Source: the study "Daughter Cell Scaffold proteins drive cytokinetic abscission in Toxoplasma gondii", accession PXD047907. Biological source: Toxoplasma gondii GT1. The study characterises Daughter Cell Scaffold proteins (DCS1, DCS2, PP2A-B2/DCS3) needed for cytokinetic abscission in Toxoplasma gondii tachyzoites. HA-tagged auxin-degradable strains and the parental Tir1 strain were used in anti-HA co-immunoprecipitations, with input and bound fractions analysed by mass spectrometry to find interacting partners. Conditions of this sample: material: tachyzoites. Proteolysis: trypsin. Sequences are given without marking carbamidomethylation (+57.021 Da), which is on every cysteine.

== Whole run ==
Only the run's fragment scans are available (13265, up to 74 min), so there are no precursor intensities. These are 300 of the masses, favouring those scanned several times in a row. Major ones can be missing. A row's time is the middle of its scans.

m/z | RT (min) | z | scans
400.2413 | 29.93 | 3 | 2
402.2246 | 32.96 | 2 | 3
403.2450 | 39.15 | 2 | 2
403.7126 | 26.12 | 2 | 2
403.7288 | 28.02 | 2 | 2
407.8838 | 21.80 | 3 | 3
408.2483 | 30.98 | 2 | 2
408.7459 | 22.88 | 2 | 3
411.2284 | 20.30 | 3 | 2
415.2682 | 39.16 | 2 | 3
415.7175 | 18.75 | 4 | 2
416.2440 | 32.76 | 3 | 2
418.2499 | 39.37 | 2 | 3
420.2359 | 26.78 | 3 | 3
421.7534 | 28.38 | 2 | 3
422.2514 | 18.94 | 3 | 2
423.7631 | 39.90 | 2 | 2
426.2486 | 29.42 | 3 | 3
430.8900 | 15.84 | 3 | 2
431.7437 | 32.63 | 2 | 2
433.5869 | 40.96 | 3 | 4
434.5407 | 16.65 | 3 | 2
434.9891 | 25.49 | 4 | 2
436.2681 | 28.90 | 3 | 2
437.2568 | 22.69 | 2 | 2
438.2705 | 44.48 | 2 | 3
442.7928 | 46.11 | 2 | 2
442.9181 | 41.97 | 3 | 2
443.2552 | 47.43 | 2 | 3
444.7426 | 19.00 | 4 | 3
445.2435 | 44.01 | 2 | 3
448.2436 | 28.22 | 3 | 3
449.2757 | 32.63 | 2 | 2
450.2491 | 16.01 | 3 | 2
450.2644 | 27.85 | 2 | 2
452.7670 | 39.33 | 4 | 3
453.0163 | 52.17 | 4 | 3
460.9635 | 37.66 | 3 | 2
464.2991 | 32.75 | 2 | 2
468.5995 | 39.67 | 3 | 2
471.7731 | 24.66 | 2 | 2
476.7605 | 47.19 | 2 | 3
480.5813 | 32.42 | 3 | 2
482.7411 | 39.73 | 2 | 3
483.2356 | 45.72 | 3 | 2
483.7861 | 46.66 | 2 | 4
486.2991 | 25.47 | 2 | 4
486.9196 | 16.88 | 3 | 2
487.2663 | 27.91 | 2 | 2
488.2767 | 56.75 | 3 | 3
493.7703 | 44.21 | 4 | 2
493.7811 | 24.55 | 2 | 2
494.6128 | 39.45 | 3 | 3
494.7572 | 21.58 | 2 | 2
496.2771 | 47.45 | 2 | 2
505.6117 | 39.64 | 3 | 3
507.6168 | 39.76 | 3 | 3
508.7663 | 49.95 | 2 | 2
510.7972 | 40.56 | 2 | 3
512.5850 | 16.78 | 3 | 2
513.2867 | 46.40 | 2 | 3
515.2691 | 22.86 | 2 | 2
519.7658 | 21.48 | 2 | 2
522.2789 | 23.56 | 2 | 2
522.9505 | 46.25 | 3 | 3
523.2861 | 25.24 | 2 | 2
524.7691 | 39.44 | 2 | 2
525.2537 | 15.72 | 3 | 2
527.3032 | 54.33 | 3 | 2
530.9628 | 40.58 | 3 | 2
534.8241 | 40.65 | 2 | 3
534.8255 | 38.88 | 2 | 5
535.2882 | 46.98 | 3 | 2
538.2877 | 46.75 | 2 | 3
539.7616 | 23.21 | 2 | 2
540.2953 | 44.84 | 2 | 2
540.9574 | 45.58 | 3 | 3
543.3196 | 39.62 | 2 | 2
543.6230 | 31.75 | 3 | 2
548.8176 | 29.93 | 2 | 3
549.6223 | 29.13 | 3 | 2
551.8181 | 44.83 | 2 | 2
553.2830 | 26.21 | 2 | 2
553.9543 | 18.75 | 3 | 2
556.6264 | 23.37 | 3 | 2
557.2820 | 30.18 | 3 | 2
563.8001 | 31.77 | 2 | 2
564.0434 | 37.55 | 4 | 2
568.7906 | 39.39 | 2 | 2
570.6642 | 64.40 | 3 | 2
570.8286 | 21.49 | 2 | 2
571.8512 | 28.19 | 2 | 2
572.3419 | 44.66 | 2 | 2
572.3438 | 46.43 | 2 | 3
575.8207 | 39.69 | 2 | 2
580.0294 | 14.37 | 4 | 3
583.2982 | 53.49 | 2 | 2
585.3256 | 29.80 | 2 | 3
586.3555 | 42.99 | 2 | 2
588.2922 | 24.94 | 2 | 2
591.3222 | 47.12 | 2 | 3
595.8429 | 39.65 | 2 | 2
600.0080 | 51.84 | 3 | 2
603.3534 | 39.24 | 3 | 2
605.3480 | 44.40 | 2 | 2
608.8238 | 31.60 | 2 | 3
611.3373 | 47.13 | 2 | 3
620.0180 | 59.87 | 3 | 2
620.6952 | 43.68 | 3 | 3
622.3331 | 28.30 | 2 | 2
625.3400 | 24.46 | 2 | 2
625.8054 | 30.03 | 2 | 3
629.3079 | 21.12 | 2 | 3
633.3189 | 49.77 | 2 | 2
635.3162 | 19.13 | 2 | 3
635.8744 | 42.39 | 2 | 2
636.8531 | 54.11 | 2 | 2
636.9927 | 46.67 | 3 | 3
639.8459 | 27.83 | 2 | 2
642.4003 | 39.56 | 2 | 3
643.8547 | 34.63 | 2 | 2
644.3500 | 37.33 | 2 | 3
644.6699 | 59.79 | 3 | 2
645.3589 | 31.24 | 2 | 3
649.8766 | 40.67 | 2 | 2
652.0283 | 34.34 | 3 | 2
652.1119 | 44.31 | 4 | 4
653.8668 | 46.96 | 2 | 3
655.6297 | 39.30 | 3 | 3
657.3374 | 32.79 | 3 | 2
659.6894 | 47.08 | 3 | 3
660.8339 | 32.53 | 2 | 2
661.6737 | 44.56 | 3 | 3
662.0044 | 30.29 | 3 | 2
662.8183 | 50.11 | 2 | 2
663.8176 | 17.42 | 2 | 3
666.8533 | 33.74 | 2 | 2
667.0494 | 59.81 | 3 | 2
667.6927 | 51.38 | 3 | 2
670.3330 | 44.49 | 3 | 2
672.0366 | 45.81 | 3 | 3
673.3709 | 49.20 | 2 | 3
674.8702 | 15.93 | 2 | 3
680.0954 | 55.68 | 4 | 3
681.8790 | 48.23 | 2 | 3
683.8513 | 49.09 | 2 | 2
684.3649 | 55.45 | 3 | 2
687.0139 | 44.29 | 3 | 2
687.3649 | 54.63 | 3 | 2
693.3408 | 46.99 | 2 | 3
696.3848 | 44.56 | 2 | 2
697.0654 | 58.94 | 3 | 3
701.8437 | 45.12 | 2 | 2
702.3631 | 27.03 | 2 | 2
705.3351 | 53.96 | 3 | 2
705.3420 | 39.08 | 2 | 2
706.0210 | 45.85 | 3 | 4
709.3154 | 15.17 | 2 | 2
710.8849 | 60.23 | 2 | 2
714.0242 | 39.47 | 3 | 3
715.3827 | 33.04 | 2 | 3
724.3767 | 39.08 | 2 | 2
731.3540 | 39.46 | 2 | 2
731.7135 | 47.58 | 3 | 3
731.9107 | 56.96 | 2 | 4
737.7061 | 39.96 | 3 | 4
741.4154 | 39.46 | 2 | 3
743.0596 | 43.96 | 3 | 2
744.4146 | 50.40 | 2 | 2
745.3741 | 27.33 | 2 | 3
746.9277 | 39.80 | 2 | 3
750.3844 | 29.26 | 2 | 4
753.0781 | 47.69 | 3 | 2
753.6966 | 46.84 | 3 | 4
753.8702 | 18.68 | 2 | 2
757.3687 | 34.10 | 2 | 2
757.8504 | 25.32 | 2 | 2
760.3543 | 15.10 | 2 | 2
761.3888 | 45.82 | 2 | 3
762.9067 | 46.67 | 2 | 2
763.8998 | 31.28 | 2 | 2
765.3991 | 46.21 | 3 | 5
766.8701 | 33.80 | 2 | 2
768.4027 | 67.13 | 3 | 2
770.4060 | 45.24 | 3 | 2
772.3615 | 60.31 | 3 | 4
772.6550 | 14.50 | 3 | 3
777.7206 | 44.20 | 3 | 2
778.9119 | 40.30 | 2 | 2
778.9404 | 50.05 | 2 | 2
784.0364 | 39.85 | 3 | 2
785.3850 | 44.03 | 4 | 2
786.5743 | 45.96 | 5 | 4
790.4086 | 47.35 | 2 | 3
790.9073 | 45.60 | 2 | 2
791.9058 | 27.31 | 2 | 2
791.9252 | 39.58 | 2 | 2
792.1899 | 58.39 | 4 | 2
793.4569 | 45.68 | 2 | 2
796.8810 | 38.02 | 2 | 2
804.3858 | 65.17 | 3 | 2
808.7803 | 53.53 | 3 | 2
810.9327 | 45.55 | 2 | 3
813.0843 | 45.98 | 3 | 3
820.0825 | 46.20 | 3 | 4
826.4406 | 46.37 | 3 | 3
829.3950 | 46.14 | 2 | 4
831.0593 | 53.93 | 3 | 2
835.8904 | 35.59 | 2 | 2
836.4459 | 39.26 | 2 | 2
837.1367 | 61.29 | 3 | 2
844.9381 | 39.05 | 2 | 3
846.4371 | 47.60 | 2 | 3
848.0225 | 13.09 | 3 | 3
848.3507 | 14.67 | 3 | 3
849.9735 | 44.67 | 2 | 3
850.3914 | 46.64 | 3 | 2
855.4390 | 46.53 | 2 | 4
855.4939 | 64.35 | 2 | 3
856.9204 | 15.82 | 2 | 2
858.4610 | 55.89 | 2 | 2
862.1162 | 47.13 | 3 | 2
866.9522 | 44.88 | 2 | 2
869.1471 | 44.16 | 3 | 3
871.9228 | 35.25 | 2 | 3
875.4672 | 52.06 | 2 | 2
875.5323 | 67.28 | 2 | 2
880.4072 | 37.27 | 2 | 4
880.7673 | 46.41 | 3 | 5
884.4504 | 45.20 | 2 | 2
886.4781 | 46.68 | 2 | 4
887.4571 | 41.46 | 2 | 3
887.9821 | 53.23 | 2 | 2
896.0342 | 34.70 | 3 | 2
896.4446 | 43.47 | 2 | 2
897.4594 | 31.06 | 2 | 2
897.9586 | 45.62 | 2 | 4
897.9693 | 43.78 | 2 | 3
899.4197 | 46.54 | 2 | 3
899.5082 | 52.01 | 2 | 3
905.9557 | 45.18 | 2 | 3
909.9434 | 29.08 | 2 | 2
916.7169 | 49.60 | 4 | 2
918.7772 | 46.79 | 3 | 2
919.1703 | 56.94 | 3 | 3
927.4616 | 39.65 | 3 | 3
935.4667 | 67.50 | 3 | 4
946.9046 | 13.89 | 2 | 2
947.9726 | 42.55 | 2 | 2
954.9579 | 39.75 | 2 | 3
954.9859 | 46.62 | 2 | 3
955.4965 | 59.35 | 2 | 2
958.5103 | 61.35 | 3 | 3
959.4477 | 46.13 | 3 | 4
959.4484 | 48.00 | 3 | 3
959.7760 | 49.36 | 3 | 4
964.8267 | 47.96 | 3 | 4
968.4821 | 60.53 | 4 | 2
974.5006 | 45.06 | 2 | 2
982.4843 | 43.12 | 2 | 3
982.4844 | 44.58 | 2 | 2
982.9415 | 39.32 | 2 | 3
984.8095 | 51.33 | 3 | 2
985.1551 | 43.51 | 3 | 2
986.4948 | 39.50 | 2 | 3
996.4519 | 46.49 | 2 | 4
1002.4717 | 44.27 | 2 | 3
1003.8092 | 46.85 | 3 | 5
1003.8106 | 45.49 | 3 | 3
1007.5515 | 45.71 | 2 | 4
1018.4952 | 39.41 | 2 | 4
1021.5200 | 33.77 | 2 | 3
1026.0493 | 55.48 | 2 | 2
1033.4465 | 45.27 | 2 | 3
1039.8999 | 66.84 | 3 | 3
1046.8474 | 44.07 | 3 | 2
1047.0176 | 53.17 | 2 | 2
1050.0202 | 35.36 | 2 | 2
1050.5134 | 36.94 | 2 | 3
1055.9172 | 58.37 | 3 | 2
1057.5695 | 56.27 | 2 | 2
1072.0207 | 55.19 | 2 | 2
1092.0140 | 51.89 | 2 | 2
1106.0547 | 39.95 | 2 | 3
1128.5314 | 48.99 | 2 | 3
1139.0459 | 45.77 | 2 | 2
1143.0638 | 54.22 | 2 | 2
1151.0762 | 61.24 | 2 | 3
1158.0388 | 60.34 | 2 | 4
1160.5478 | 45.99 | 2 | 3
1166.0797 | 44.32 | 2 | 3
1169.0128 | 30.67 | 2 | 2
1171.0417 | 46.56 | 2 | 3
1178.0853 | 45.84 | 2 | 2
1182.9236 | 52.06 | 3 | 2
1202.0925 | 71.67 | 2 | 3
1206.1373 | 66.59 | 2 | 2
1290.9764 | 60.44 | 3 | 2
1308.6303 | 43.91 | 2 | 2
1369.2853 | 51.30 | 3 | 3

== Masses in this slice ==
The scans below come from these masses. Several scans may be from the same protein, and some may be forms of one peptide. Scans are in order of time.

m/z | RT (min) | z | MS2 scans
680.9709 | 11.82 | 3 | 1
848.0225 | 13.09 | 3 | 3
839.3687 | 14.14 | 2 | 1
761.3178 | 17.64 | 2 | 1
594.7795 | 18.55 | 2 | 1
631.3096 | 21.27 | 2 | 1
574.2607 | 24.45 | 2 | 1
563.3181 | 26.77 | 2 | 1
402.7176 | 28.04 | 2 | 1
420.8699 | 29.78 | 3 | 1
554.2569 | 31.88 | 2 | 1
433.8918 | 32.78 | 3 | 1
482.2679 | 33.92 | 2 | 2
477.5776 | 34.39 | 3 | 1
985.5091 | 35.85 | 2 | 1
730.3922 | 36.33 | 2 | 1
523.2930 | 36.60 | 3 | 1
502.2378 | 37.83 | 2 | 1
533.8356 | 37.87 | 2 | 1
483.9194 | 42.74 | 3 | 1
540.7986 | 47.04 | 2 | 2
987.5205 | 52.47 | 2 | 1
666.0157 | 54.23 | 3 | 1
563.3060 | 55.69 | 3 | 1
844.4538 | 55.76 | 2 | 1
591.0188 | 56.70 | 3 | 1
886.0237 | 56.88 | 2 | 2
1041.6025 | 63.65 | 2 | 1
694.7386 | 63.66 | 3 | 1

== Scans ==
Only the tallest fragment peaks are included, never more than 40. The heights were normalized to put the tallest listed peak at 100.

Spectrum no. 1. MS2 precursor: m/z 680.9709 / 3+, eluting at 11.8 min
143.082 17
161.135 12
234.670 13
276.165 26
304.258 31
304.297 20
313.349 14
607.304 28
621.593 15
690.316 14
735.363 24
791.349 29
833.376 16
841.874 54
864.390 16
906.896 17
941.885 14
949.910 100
What each peak is:
* 276.165 = y2
* 607.304 = y5
* 735.363 = y6
* 864.390 = y7
* 791.349 = y13++
* 841.874 = y14++
* 949.910 = y16++
* 143.082 = b2
Top candidate: AASETSERESEEQTTETR (0.90)
Source protein: Threonylcarbamoyl-AMP synthase (TGGT1_294010, S7UIN8)

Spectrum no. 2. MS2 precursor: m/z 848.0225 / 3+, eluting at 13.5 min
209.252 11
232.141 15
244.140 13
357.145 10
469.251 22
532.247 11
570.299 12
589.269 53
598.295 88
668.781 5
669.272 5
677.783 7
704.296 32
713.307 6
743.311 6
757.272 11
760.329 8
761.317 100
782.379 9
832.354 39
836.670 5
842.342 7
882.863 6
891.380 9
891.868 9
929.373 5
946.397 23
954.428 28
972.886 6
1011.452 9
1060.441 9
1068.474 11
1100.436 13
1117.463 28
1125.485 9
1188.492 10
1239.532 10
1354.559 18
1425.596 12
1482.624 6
What each peak is: -
Top candidate: none found

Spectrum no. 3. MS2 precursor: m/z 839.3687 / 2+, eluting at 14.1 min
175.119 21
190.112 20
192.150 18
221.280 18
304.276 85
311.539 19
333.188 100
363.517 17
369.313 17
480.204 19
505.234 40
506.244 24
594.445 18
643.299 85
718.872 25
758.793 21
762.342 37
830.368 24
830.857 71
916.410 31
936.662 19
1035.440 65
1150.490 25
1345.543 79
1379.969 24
What each peak is:
* 175.119 = y1
* 333.188 = y3
* 505.234 = y5
* 762.342 = y8
* 1035.440 = y11
* 643.299 = b5
* 916.410 = b8
* 1345.543 = b13
* 830.368 = p-H2O++
* 830.857 = p-NH3++
Top candidate: RLEEDSGEGAEGDASR (0.90)
Source protein: SWI2/SNF2 ISWI-like (AT hook) (TGGT1_273870, S7V4B2)

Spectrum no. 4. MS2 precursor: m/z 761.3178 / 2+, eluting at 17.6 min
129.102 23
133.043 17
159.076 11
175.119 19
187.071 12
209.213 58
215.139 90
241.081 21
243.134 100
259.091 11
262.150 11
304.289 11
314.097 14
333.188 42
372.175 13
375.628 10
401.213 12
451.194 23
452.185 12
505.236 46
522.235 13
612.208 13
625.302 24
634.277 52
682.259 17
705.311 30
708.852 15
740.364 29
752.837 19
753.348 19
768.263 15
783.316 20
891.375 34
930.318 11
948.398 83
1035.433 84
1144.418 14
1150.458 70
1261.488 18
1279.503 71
Relative to scan 3, this peptide measures about 156.10 Da lighter. Recurring here: scan 3's y1, y3, y5 and y11.
What each peak is:
* 175.119 = y1
* 262.150 = y2
* 333.188 = y3
* 505.236 = y5
* 634.277 = y6
* 705.311 = y7
* 891.375 = y9
* 948.398 = y10
* 1035.433 = y11
* 1150.458 = y12
* 1279.503 = y13
* 243.134 = b2
* 372.175 = b3
* 1261.488 = y13-H2O
* 215.139 = a2
* 159.076 = int. AS
* 187.071 = int. GE
* 241.081 = int. EE-H2O
* 259.091 = int. EE
Top candidate: LEEDSGEGAEGDASR (0.99)
Source protein: SWI2/SNF2 ISWI-like (AT hook) (TGGT1_273870, S7V4B2)

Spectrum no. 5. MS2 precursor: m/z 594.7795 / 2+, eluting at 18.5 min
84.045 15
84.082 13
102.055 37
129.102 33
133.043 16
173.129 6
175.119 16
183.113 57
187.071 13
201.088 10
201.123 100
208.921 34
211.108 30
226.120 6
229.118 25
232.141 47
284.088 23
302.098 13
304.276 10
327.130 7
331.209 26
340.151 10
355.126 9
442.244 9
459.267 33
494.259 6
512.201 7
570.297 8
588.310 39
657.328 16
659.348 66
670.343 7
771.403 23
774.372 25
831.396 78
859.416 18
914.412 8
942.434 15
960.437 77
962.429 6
What each peak is:
* 175.119 = y1
* 232.141 = y2
* 331.209 = y3
* 459.267 = y4
* 588.310 = y5
* 659.348 = y6
* 774.372 = y7
* 831.396 = y8
* 960.437 = y9
* 229.118 = b2
* 442.244 = y4-NH3
* 570.297 = y5-H2O
* 942.434 = y9-H2O
* 211.108 = b2-H2O
* 340.151 = b3-H2O
* 512.201 = b5-H2O
* 102.055 = a1
* 201.123 = a2
* 187.071 = int. EG
* 201.088 = int. AE
* 284.088 = int. EGD-H2O
* 302.098 = int. EGD
* 84.045 = Imm-E-H2O
Top candidate: EVEGDAEQVGR (0.99)
Source protein: Glucose-6-phosphate 1-dehydrogenase (TGGT1_278830, S7UZN8)

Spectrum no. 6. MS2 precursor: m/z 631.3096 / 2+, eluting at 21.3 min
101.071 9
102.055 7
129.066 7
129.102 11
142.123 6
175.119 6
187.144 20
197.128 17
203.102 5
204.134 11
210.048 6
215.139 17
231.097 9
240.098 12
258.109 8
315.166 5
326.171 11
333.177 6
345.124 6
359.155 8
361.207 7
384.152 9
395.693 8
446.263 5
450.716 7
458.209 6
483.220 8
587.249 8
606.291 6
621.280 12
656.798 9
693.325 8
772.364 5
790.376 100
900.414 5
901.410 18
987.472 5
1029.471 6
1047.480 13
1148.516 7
What each peak is:
* 204.134 = y2
* 333.177 = y3
* 446.263 = y4
* 606.291 = y5
* 693.325 = y6
* 790.376 = y7
* 395.693 = y7++
* 1047.480 = y9
* 215.139 = b2
* 129.102 = y1-H2O
* 315.166 = y3-H2O
* 772.364 = y7-H2O
* 901.410 = y8-NH3
* 450.716 = y8-H2O++
* 1029.471 = y9-H2O
* 197.128 = b2-H2O
* 326.171 = b3-H2O
* 187.144 = a2
* 203.102 = int. TE-CO
* 231.097 = int. TE
* 240.098 = int. EQ-H2O
* 258.109 = int. EQ
* 345.124 = int. PSC
* 359.155 = int. TEQ
* 458.209 = int. PSCI
* 587.249 = int. PSCIE
* 101.071 = Imm-Q
* 102.055 = Imm-E
Top candidate: ITEQPSCIEGK (0.99)
Source protein: SWI2/SNF2 ISWI-like (AT hook) (TGGT1_273870, S7V4B2)

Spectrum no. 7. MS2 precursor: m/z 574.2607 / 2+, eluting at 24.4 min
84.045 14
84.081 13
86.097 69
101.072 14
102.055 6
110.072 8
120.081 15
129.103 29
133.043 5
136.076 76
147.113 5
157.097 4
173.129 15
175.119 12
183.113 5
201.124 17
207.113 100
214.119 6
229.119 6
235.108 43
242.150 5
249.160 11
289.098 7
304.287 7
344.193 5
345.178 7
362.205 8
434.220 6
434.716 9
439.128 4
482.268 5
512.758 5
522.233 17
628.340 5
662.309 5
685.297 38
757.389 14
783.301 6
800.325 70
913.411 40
What each peak is:
* 147.113 = y1
* 362.205 = y3
* 522.233 = y4
* 685.297 = y5
* 800.325 = y6
* 913.411 = y7
* 235.108 = b2
* 129.103 = y1-H2O
* 344.193 = y3-H2O
* 345.178 = y3-NH3
* 783.301 = y6-NH3
* 207.113 = a2
* 201.124 = int. ID-CO
* 229.119 = int. ID
* 289.098 = int. CQ
* 439.128 = int. DYC
* 84.045 = Imm-Q-NH3
* 84.081 = Imm-K-NH3
* 86.097 = Imm-L/I
* 101.072 = Imm-Q
* 133.043 = Imm-C(cam)
* 136.076 = Imm-Y
Top candidate: AYIDYCQSK (0.99)
Source protein: fructose-bisphosphatase (TGGT1_205380, S7UUI3)

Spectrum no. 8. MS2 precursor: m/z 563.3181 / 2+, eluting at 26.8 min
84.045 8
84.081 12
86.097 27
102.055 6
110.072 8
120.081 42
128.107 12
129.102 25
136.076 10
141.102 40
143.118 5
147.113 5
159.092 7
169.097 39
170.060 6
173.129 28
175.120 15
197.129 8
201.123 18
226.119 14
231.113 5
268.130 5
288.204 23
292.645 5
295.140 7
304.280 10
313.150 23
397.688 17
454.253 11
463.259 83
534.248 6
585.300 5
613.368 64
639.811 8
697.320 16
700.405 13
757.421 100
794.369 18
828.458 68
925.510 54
What each peak is:
* 175.120 = y1
* 288.204 = y2
* 613.368 = y5
* 700.405 = y6
* 757.421 = y7
* 828.458 = y8
* 925.510 = y9
* 463.259 = y9++
* 201.123 = b2
* 454.253 = y9-H2O++
* 173.129 = a2
* 141.102 = int. PA-CO
* 169.097 = int. PA
* 197.129 = int. PV
* 226.119 = int. PAG
* 313.150 = int. PAGS
* 84.045 = Imm-E-H2O
* 86.097 = Imm-L/I
* 102.055 = Imm-E
Top candidate: VTPAGSPVELR (0.99)
Source protein: fructose-bisphosphatase (TGGT1_205380, S7UUI3)

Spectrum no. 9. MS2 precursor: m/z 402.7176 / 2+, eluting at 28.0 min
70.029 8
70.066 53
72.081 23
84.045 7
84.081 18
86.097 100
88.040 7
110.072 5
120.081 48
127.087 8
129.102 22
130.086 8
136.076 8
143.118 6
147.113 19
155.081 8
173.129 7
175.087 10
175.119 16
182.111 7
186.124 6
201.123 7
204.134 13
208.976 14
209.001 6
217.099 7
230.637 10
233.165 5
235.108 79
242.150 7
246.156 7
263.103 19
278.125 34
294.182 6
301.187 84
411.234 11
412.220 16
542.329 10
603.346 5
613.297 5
What each peak is:
* 147.113 = y1
* 204.134 = y2
* 301.187 = y3
* 542.329 = y5
* 263.103 = b2
* 129.102 = y1-H2O
* 130.086 = y1-NH3
* 186.124 = y2-H2O
* 411.234 = y4-H2O
* 412.220 = y4-NH3
* 88.040 = a1
* 235.108 = a2
* 127.087 = int. PG-CO
* 155.081 = int. PG
* 242.150 = int. LQ
* 70.066 = Imm-P
* 84.045 = Imm-Q-NH3
* 84.081 = Imm-K-NH3
* 86.097 = Imm-L/I
* 120.081 = Imm-F
Top candidate: DFLQPGK (0.95)
Source protein: fructose-bisphosphatase (TGGT1_205380, S7UUI3)

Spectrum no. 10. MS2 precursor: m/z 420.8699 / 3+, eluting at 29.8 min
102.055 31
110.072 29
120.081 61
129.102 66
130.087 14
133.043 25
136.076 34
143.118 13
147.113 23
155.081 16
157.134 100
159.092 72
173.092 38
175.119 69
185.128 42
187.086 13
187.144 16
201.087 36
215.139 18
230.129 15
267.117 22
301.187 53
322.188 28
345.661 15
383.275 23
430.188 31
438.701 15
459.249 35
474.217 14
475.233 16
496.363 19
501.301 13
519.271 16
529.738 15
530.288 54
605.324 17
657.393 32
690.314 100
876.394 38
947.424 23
What each peak is:
* 175.119 = y1
* 322.188 = y2
* 459.249 = y3
* 230.129 = y3++
* 530.288 = y4
* 690.314 = y5
* 345.661 = y5++
* 876.394 = y6
* 438.701 = y6++
* 947.424 = y7
* 474.217 = y7++
* 185.128 = b2
* 430.188 = y6-NH3++
* 529.738 = y8-H2O++
* 157.134 = a2
* 173.092 = int. AE-CO
* 201.087 = int. AE
* 102.055 = Imm-E
* 110.072 = Imm-H
* 120.081 = Imm-F
* 133.043 = Imm-C(cam)
* 159.092 = Imm-W
Top candidate: LAEAWCAHFR (0.99)
Source protein: SWI2/SNF2 ISWI-like (AT hook) (TGGT1_273870, S7V4B2)

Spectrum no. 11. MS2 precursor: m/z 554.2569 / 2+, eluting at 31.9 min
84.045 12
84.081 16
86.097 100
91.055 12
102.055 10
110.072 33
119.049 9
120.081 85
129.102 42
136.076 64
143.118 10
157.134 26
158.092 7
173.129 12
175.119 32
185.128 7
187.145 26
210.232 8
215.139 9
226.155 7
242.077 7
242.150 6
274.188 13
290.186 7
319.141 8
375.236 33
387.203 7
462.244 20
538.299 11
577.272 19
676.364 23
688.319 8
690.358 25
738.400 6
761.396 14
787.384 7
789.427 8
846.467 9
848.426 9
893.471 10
What each peak is:
* 175.119 = y1
* 462.244 = y3
* 577.272 = y4
* 690.358 = y5
* 761.396 = y6
* 848.426 = y7
* 158.092 = y1-NH3
* 242.077 = b3-H2O
* 86.097 = Imm-L/I
Top candidate: GSDSALDWTR (0.99)
Source protein: Glucose-6-phosphate 1-dehydrogenase (TGGT1_278830, S7UZN8)

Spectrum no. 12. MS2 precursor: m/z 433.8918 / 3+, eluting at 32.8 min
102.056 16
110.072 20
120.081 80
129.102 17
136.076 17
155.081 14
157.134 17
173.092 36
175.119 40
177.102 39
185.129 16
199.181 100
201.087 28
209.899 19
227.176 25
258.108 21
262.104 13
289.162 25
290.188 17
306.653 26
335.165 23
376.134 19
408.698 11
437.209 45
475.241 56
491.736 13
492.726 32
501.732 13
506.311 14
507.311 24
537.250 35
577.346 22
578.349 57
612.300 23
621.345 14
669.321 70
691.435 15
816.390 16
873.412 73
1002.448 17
What each peak is:
* 175.119 = y1
* 289.162 = y2
* 475.241 = y3
* 612.300 = y4
* 306.653 = y4++
* 669.321 = y5
* 335.165 = y5++
* 816.390 = y6
* 408.698 = y6++
* 873.412 = y7
* 437.209 = y7++
* 1002.448 = y8
* 501.732 = y8++
* 537.250 = y9++
* 227.176 = b2
* 492.726 = y8-H2O++
* 199.181 = a2
* 157.134 = int. LA-CO
* 173.092 = int. AE-CO
* 185.129 = int. LA
* 201.087 = int. AE
* 258.108 = int. AEG
* 102.056 = Imm-E
* 110.072 = Imm-H
* 120.081 = Imm-F
Top candidate: LLAEGFGHWNR (0.99)
Source protein: SWI2/SNF2 ISWI-like (AT hook) (TGGT1_273870, S7V4B2)

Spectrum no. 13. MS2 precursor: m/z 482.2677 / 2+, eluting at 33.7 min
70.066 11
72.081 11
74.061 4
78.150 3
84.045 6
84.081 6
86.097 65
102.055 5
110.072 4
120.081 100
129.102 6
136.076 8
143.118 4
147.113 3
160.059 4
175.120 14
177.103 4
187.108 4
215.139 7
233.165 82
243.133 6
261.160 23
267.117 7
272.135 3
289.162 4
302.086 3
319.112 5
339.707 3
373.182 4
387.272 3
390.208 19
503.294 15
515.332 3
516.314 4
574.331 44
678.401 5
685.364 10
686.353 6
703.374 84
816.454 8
What each peak is:
* 175.120 = y1
* 289.162 = y2
* 503.294 = y4
* 703.374 = y6
* 816.454 = y7
* 261.160 = b2
* 390.208 = b3
* 574.331 = b5
* 272.135 = y2-NH3
* 373.182 = y3-NH3
* 685.364 = y6-H2O
* 686.353 = y6-NH3
* 233.165 = a2
* 215.139 = int. LT
* 243.133 = int. LE
* 74.061 = Imm-T
* 84.045 = Imm-E-H2O
* 86.097 = Imm-L/I
* 102.055 = Imm-E
* 120.081 = Imm-F
Top candidate: FLEALTNR (0.99)
Source protein: fructose-bisphosphatase (TGGT1_205380, S7UUI3)

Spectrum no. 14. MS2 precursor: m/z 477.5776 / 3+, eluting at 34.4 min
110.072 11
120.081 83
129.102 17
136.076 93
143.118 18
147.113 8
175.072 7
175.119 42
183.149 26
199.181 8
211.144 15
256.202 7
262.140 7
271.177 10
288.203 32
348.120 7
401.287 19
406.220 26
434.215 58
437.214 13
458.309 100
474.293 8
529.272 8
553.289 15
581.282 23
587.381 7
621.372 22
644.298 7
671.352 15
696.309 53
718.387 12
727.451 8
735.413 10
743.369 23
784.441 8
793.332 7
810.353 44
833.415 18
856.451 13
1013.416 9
What each peak is:
* 175.119 = y1
* 288.203 = y2
* 401.287 = y3
* 458.309 = y4
* 621.372 = y5
* 735.413 = y6
* 434.215 = b4
* 581.282 = b5
* 696.309 = b6
* 810.353 = b7
* 271.177 = y2-NH3
* 718.387 = y6-NH3
* 833.415 = y7-NH3
* 793.332 = b7-NH3
* 1013.416 = b9-NH3
* 406.220 = a4
* 553.289 = a5
* 120.081 = Imm-F
* 136.076 = Imm-Y
Top candidate: RGGYFDNYGIIR (0.99)
Source protein: Glucose-6-phosphate 1-dehydrogenase (TGGT1_278830, S7UZN8)

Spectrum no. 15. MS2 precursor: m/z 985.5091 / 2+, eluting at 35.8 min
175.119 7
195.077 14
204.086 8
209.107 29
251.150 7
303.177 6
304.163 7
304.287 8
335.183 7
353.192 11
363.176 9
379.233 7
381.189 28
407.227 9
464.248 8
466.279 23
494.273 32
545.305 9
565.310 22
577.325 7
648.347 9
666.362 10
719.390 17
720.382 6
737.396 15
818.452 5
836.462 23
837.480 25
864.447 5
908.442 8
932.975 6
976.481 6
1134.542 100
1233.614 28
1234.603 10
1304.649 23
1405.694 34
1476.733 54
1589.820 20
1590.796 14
What each peak is:
* 175.119 = y1
* 303.177 = y2
* 545.305 = y4
* 908.442 = y7
* 1134.542 = y9
* 1233.614 = y10
* 1304.649 = y11
* 1405.694 = y12
* 1476.733 = y13
* 1589.820 = y14
* 381.189 = b4
* 494.273 = b5
* 565.310 = b6
* 666.362 = b7
* 737.396 = b8
* 836.462 = b9
* 363.176 = b4-H2O
* 648.347 = b7-H2O
* 719.390 = b8-H2O
* 818.452 = b9-H2O
* 353.192 = a4
* 466.279 = a5
* 251.150 = int. HL
Top candidate: AATHLATAVPEFSEELQR (0.99)
Source protein: Glucose-6-phosphate 1-dehydrogenase (TGGT1_278830, S7UZN8)

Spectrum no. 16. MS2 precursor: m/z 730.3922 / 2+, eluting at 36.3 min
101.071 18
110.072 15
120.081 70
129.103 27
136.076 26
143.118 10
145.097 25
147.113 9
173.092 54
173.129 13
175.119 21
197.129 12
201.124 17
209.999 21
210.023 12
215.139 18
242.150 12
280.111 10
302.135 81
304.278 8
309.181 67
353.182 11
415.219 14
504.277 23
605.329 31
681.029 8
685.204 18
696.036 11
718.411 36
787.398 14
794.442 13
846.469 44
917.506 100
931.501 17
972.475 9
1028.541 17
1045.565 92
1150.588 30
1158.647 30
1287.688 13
What each peak is:
* 175.119 = y1
* 504.277 = y4
* 605.329 = y5
* 718.411 = y6
* 846.469 = y7
* 917.506 = y8
* 1045.565 = y9
* 1158.647 = y10
* 1287.688 = y11
* 173.092 = b2
* 302.135 = b3
* 415.219 = b4
* 1028.541 = y9-NH3
* 145.097 = a2
* 173.129 = int. SL-CO
* 197.129 = int. LT-H2O
* 201.124 = int. SL
* 215.139 = int. LT
* 242.150 = int. IQ
* 101.071 = Imm-Q
Top candidate: TAEIQAQLTSLER (0.99)
Source protein: SWI2/SNF2 ISWI-like (AT hook) (TGGT1_273870, S7V4B2)

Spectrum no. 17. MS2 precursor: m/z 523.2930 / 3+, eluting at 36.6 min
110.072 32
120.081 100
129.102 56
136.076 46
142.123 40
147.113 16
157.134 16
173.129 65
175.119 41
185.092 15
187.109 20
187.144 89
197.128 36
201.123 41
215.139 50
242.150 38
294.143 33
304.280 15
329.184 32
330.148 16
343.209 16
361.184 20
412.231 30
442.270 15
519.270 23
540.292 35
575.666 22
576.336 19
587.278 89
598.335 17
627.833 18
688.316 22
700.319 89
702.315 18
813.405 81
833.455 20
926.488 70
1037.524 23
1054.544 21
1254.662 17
What each peak is:
* 147.113 = y1
* 412.231 = y3
* 540.292 = y5
* 700.319 = y6
* 813.405 = y7
* 926.488 = y8
* 1054.544 = y9
* 1254.662 = y11
* 627.833 = y11++
* 215.139 = b2
* 129.102 = y1-H2O
* 1037.524 = y9-NH3
* 197.128 = b2-H2O
* 187.144 = a2
* 173.129 = int. TV-CO
* 187.109 = int. VS
* 201.123 = int. TV
* 242.150 = int. LQ
* 329.184 = int. SLQ
* 110.072 = Imm-H
Top candidate: ITVSLQLLCGAHQK (0.99)
Source protein: Glucose-6-phosphate 1-dehydrogenase (TGGT1_278830, S7UZN8)

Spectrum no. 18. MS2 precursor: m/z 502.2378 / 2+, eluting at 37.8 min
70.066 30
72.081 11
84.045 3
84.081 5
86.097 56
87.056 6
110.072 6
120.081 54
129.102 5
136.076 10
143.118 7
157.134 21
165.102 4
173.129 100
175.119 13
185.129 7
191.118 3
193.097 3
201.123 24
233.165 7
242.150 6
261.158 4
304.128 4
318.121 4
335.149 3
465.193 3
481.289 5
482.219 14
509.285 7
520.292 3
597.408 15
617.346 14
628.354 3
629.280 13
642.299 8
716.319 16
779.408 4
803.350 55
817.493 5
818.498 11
What each peak is:
* 175.119 = y1
* 335.149 = y2
* 482.219 = y3
* 629.280 = y4
* 716.319 = y5
* 803.350 = y6
* 201.123 = b2
* 318.121 = y2-NH3
* 465.193 = y3-NH3
* 173.129 = a2
* 86.097 = Imm-L/I
* 120.081 = Imm-F
Top candidate: SLSSFFCR (0.99)
Source protein: Glucose-6-phosphate 1-dehydrogenase (TGGT1_278830, S7UZN8)

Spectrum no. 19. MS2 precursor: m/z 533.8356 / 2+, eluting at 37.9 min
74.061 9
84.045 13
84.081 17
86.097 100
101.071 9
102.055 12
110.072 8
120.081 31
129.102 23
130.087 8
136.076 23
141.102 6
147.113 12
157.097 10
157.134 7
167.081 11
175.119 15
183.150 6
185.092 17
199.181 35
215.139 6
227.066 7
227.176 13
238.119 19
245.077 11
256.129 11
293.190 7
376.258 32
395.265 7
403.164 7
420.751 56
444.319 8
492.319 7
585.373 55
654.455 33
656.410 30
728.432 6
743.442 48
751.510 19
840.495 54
What each peak is:
* 175.119 = y1
* 585.373 = y5
* 293.190 = y5++
* 656.410 = y6
* 743.442 = y7
* 840.495 = y8
* 420.751 = y8++
* 227.176 = b2
* 199.181 = a2
* 157.097 = int. PS-CO
* 167.081 = int. PS-H2O
* 185.092 = int. PS
* 238.119 = int. PSA-H2O
* 256.129 = int. PSA
* 86.097 = Imm-L/I
Top candidate: LLPSAPSLLR (0.99)
Source protein: Threonylcarbamoyl-AMP synthase (TGGT1_294010, S7UIN8)

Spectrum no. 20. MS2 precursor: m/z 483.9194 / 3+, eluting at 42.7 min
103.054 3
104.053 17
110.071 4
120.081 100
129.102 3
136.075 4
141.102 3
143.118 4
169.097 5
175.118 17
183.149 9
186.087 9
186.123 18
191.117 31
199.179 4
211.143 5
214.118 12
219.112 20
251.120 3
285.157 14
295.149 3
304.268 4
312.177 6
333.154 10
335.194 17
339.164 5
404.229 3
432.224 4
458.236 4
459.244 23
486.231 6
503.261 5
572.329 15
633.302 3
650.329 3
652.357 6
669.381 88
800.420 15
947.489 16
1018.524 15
What each peak is:
* 175.118 = y1
* 312.177 = y2
* 459.244 = y3
* 572.329 = y4
* 669.381 = y5
* 335.194 = y5++
* 800.420 = y6
* 947.489 = y7
* 1018.524 = y8
* 219.112 = b2
* 333.154 = b3
* 432.224 = b4
* 503.261 = b5
* 650.329 = b6
* 295.149 = y2-NH3
* 652.357 = y5-NH3
* 486.231 = b5-NH3
* 633.302 = b6-NH3
* 191.117 = a2
* 404.229 = a4
* 183.149 = int. PL-CO
* 186.087 = int. AN
* 186.123 = int. NV-CO
* 211.143 = int. PL
* 214.118 = int. NV
* 285.157 = int. ANV
* 104.053 = Imm-M
* 110.071 = Imm-H
* 120.081 = Imm-F
Top candidate: FANVAFMPLFHR (0.99)
Source protein: Glucose-6-phosphate 1-dehydrogenase (TGGT1_278830, S7UZN8)

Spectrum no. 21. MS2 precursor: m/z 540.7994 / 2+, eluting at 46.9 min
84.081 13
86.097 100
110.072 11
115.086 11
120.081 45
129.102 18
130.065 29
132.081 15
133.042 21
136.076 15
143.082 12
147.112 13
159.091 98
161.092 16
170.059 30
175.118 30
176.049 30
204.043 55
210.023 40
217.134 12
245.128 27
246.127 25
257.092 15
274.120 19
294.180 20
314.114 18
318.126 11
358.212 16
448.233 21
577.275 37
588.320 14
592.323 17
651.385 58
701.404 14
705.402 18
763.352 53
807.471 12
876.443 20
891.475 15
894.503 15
What each peak is:
* 147.112 = y1
* 294.180 = y2
* 651.385 = y5
* 807.471 = y7
* 894.503 = y8
* 274.120 = b2
* 129.102 = y1-H2O
* 246.127 = a2
* 358.212 = int. PFI
* 84.081 = Imm-K-NH3
* 86.097 = Imm-L/I
* 120.081 = Imm-F
* 159.091 = Imm-W
Top candidate: WSGVPFIFK (0.99)
Source protein: Glucose-6-phosphate 1-dehydrogenase (TGGT1_278830, S7UZN8)

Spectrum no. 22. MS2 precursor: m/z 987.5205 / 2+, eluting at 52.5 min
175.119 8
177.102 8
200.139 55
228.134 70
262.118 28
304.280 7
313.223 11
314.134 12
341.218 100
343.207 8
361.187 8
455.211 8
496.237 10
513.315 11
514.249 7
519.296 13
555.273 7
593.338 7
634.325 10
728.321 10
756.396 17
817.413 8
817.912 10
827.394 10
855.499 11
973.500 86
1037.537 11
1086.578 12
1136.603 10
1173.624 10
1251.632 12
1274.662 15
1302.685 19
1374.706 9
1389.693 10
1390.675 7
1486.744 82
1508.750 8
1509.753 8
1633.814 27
What each peak is:
* 519.296 = y4
* 634.325 = y5
* 973.500 = y8
* 1086.578 = y9
* 1173.624 = y10
* 1274.662 = y11
* 1389.693 = y12
* 1486.744 = y13
* 1633.814 = y14
* 817.413 = y14++
* 228.134 = b2
* 341.218 = b3
* 200.139 = a2
* 313.223 = a3
* 314.134 = int. PDT
* 455.211 = int. PLED
* 514.249 = int. PDTSL
* 817.912 = y14++ isotope
Top candidate: NLIFPDTSLPLEDCIVK (0.99)
Source protein: Glucose-6-phosphate 1-dehydrogenase (TGGT1_278830, S7UZN8)

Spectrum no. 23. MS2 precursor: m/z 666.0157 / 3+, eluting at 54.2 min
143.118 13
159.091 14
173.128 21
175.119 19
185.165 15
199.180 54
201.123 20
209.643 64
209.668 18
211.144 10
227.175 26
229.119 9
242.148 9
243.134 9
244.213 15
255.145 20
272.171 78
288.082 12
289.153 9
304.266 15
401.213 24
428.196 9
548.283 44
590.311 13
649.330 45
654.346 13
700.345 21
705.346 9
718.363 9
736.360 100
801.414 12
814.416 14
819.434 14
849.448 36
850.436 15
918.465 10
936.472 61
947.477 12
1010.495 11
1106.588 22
What each peak is:
* 175.119 = y1
* 272.171 = y2
* 401.213 = y3
* 548.283 = y4
* 649.330 = y5
* 736.360 = y6
* 849.448 = y7
* 936.472 = y8
* 1106.588 = y10
* 227.175 = b2
* 590.311 = b5
* 819.434 = b8
* 947.477 = b10
* 255.145 = y2-NH3
* 918.465 = y8-H2O
* 801.414 = b8-H2O
* 199.180 = a2
* 173.128 = int. LS-CO
* 201.123 = int. LS
* 242.148 = int. AGL
* 243.134 = int. LE
Top candidate: LLESFASAAGLSLSTFEPR (0.99)
Source protein: SWI2/SNF2 ISWI-like (AT hook) (TGGT1_273870, S7V4B2)

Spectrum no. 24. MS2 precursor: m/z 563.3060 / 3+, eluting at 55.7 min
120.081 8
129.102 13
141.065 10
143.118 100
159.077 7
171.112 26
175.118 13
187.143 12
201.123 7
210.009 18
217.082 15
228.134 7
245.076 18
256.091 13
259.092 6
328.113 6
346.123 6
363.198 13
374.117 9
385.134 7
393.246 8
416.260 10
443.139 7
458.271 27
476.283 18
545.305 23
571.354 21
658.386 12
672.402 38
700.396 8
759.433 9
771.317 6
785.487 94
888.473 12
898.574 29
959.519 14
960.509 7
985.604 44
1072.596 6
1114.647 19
What each peak is:
* 175.118 = y1
* 416.260 = y4
* 545.305 = y5
* 658.386 = y6
* 759.433 = y7
* 888.473 = y8
* 959.519 = y9
* 1072.596 = y10
* 129.102 = a2
Top candidate: GVISAGMIAETLEAVAR (0.98)
Source protein: Threonylcarbamoyl-AMP synthase (TGGT1_294010, S7UIN8)

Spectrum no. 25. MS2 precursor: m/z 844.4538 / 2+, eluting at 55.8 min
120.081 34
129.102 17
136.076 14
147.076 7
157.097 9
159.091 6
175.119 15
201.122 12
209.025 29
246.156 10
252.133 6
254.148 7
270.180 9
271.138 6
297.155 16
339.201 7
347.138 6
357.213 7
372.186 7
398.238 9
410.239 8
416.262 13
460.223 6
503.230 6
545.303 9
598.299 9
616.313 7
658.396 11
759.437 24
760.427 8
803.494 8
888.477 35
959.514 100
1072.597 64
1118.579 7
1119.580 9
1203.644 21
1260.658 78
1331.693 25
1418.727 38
The same neutral mass as scan 24, in a different charge state and at about the same time. The peaks in common include scan 24's y1, y4, y5, y7, y8, y9 and y10.
What each peak is:
* 175.119 = y1
* 246.156 = y2
* 416.262 = y4
* 545.303 = y5
* 759.437 = y7
* 888.477 = y8
* 959.514 = y9
* 1072.597 = y10
* 1203.644 = y11
* 1260.658 = y12
* 1331.693 = y13
* 1418.727 = y14
* 157.097 = b2
* 270.180 = b3
* 357.213 = b4
* 616.313 = b7
* 339.201 = b4-H2O
* 410.239 = b5-H2O
* 598.299 = b7-H2O
* 129.102 = a2
* 201.122 = int. IS
* 347.138 = int. SAGM
Top candidate: GVISAGMIAETLEAVAR (0.99)
Source protein: Threonylcarbamoyl-AMP synthase (TGGT1_294010, S7UIN8)

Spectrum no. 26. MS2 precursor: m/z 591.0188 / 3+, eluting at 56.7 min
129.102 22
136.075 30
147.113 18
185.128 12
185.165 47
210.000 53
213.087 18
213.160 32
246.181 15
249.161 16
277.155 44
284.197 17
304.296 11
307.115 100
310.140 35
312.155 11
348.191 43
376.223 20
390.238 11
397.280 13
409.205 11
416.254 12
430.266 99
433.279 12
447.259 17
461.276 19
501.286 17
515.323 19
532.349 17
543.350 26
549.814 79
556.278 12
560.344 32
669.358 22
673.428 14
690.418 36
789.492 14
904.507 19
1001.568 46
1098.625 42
What each peak is:
* 147.113 = y1
* 246.181 = y2
* 430.266 = y4
* 543.350 = y5
* 690.418 = y6
* 789.492 = y7
* 904.507 = y8
* 1001.568 = y9
* 501.286 = y9++
* 1098.625 = y10
* 549.814 = y10++
* 213.160 = b2
* 376.223 = b3
* 560.344 = b5
* 673.428 = b6
* 129.102 = y1-H2O
* 185.165 = a2
* 532.349 = a5
* 185.128 = int. LA
* 213.087 = int. PD
* 249.161 = int. LY-CO
* 277.155 = int. LY
* 310.140 = int. PPD
* 312.155 = int. PDV
* 348.191 = int. YLA
* 390.238 = int. LYL
* 409.205 = int. PPDV
* 461.276 = int. LYLA
* 556.278 = int. PPDVF
* 669.358 = int. PPDVFL
* 136.075 = Imm-Y
Top candidate: VLYLALPPDVFLPSVK (0.99)
Source protein: Glucose-6-phosphate 1-dehydrogenase (TGGT1_278830, S7UZN8)

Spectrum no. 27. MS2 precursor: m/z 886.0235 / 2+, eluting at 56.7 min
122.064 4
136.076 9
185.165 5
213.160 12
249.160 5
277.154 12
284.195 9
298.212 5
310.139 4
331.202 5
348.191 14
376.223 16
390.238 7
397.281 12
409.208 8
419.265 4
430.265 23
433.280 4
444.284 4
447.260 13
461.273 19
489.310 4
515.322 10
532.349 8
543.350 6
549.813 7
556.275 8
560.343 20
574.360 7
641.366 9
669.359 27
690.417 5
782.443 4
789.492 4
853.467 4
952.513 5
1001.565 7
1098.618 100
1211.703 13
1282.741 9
Same neutral mass as scan 26, in a different charge state and at about the same time. Shared peaks include that scan's b5, y4, y5, y6, y7, y9, y10 and y10++.
What each peak is:
* 430.265 = y4
* 543.350 = y5
* 690.417 = y6
* 789.492 = y7
* 1001.565 = y9
* 1098.618 = y10
* 549.813 = y10++
* 1211.703 = y11
* 1282.741 = y12
* 213.160 = b2
* 376.223 = b3
* 489.310 = b4
* 560.343 = b5
* 185.165 = a2
* 532.349 = a5
* 249.160 = int. LY-CO
* 277.154 = int. LY
* 298.212 = int. LAL
* 310.139 = int. PPD
* 348.191 = int. YLA
* 390.238 = int. LYL
* 409.208 = int. PPDV
* 461.273 = int. LYLA
* 556.275 = int. PPDVF
* 669.359 = int. PPDVFL
* 136.076 = Imm-Y
Top candidate: VLYLALPPDVFLPSVK (0.99)
Source protein: Glucose-6-phosphate 1-dehydrogenase (TGGT1_278830, S7UZN8)

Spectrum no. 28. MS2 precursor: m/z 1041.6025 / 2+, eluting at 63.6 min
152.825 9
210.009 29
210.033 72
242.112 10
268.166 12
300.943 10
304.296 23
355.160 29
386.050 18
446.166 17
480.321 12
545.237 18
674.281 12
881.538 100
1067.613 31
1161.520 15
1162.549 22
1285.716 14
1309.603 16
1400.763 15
What each peak is:
* 881.538 = y9
* 1067.613 = y10
* 1285.716 = y12
* 1400.763 = y13
* 480.321 = b5-H2O
* 268.166 = int. GPL
Top candidate: VLIATLADAFWPGPLSIVAK (0.60) / something else (0.40)
Source protein: Threonylcarbamoyl-AMP synthase (TGGT1_294010, S7UIN8), if the peptide is right

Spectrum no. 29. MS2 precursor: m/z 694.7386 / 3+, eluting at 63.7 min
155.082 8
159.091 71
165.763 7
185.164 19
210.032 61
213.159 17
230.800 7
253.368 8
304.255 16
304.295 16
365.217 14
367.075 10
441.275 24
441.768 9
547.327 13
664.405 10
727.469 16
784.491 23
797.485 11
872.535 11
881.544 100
What each peak is:
* 727.469 = y7
* 784.491 = y8
* 881.544 = y9
* 441.275 = y9++
* 213.159 = b2
* 185.164 = a2
* 155.082 = int. PG
* 365.217 = int. PGPL
* 159.091 = Imm-W
Top candidate: VLIATLADAFWPGPLSIVAK (0.90)
Source protein: Threonylcarbamoyl-AMP synthase (TGGT1_294010, S7UIN8)

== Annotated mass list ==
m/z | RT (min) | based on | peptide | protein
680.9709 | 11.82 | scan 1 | AASETSERESEEQTTETR | Threonylcarbamoyl-AMP synthase (S7UIN8)
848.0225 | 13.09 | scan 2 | unlabelled | -
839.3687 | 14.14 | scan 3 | RLEEDSGEGAEGDASR | SWI2/SNF2 ISWI-like (AT hook) (S7V4B2)
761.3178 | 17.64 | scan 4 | LEEDSGEGAEGDASR | SWI2/SNF2 ISWI-like (AT hook) (S7V4B2)
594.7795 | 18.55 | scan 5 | EVEGDAEQVGR | Glucose-6-phosphate 1-dehydrogenase (S7UZN8)
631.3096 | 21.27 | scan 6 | ITEQPSCIEGK | SWI2/SNF2 ISWI-like (AT hook) (S7V4B2)
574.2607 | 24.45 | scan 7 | AYIDYCQSK | fructose-bisphosphatase (S7UUI3)
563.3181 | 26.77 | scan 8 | VTPAGSPVELR | fructose-bisphosphatase (S7UUI3)
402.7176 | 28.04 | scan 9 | DFLQPGK | fructose-bisphosphatase (S7UUI3)
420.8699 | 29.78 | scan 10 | LAEAWCAHFR | SWI2/SNF2 ISWI-like (AT hook) (S7V4B2)
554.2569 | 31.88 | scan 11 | GSDSALDWTR | Glucose-6-phosphate 1-dehydrogenase (S7UZN8)
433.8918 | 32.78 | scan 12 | LLAEGFGHWNR | SWI2/SNF2 ISWI-like (AT hook) (S7V4B2)
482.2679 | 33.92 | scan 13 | FLEALTNR | fructose-bisphosphatase (S7UUI3)
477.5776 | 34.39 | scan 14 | RGGYFDNYGIIR | Glucose-6-phosphate 1-dehydrogenase (S7UZN8)
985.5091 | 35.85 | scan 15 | AATHLATAVPEFSEELQR | Glucose-6-phosphate 1-dehydrogenase (S7UZN8)
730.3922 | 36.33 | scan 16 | TAEIQAQLTSLER | SWI2/SNF2 ISWI-like (AT hook) (S7V4B2)
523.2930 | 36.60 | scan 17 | ITVSLQLLCGAHQK | Glucose-6-phosphate 1-dehydrogenase (S7UZN8)
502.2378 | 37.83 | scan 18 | SLSSFFCR | Glucose-6-phosphate 1-dehydrogenase (S7UZN8)
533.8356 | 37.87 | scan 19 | LLPSAPSLLR | Threonylcarbamoyl-AMP synthase (S7UIN8)
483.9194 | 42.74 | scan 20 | FANVAFMPLFHR | Glucose-6-phosphate 1-dehydrogenase (S7UZN8)
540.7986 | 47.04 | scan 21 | WSGVPFIFK | Glucose-6-phosphate 1-dehydrogenase (S7UZN8)
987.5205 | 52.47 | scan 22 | NLIFPDTSLPLEDCIVK | Glucose-6-phosphate 1-dehydrogenase (S7UZN8)
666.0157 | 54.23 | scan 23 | LLESFASAAGLSLSTFEPR | SWI2/SNF2 ISWI-like (AT hook) (S7V4B2)
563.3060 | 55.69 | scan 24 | GVISAGMIAETLEAVAR | Threonylcarbamoyl-AMP synthase (S7UIN8)
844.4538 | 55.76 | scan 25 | GVISAGMIAETLEAVAR | Threonylcarbamoyl-AMP synthase (S7UIN8)
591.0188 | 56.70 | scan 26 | VLYLALPPDVFLPSVK | Glucose-6-phosphate 1-dehydrogenase (S7UZN8)
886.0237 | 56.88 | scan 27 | VLYLALPPDVFLPSVK | Glucose-6-phosphate 1-dehydrogenase (S7UZN8)
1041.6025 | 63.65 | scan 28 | VLIATLADAFWPGPLSIVAK (uncertain) | Threonylcarbamoyl-AMP synthase (S7UIN8), if the peptide is right
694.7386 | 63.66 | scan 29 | VLIATLADAFWPGPLSIVAK | Threonylcarbamoyl-AMP synthase (S7UIN8)

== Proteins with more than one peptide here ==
- Scans 1, 19, 24, 25 and 29: 4 peptides of Threonylcarbamoyl-AMP synthase (TGGT1_294010, S7UIN8). These scans cover residues 108-117, 276-295, 483-499 and 573-590 of its 828 residues. Scan 28 may belong here too.
- Scans 3, 4, 6, 10, 12, 16 and 23: 7 peptides of SWI2/SNF2 ISWI-like (AT hook) (TGGT1_273870, S7V4B2). These scans cover residues 165-180, 188-198, 710-722, 936-954, 1182-1192 and 1210-1219 of its 1556 residues.
- Scans 5, 11, 14, 15, 17, 18, 20, 21, 22, 26 and 27: 10 peptides of Glucose-6-phosphate 1-dehydrogenase (TGGT1_278830, S7UZN8). These scans cover residues 137-154, 158-167, 221-237, 301-314, 437-444, 481-507, 571-582, 601-612 and 701-709 of its 878 residues.
- Scans 7, 8, 9 and 13: 4 peptides of fructose-bisphosphatase (TGGT1_205380, S7UUI3). These scans cover residues 110-117, 171-188 and 256-264 of its 388 residues.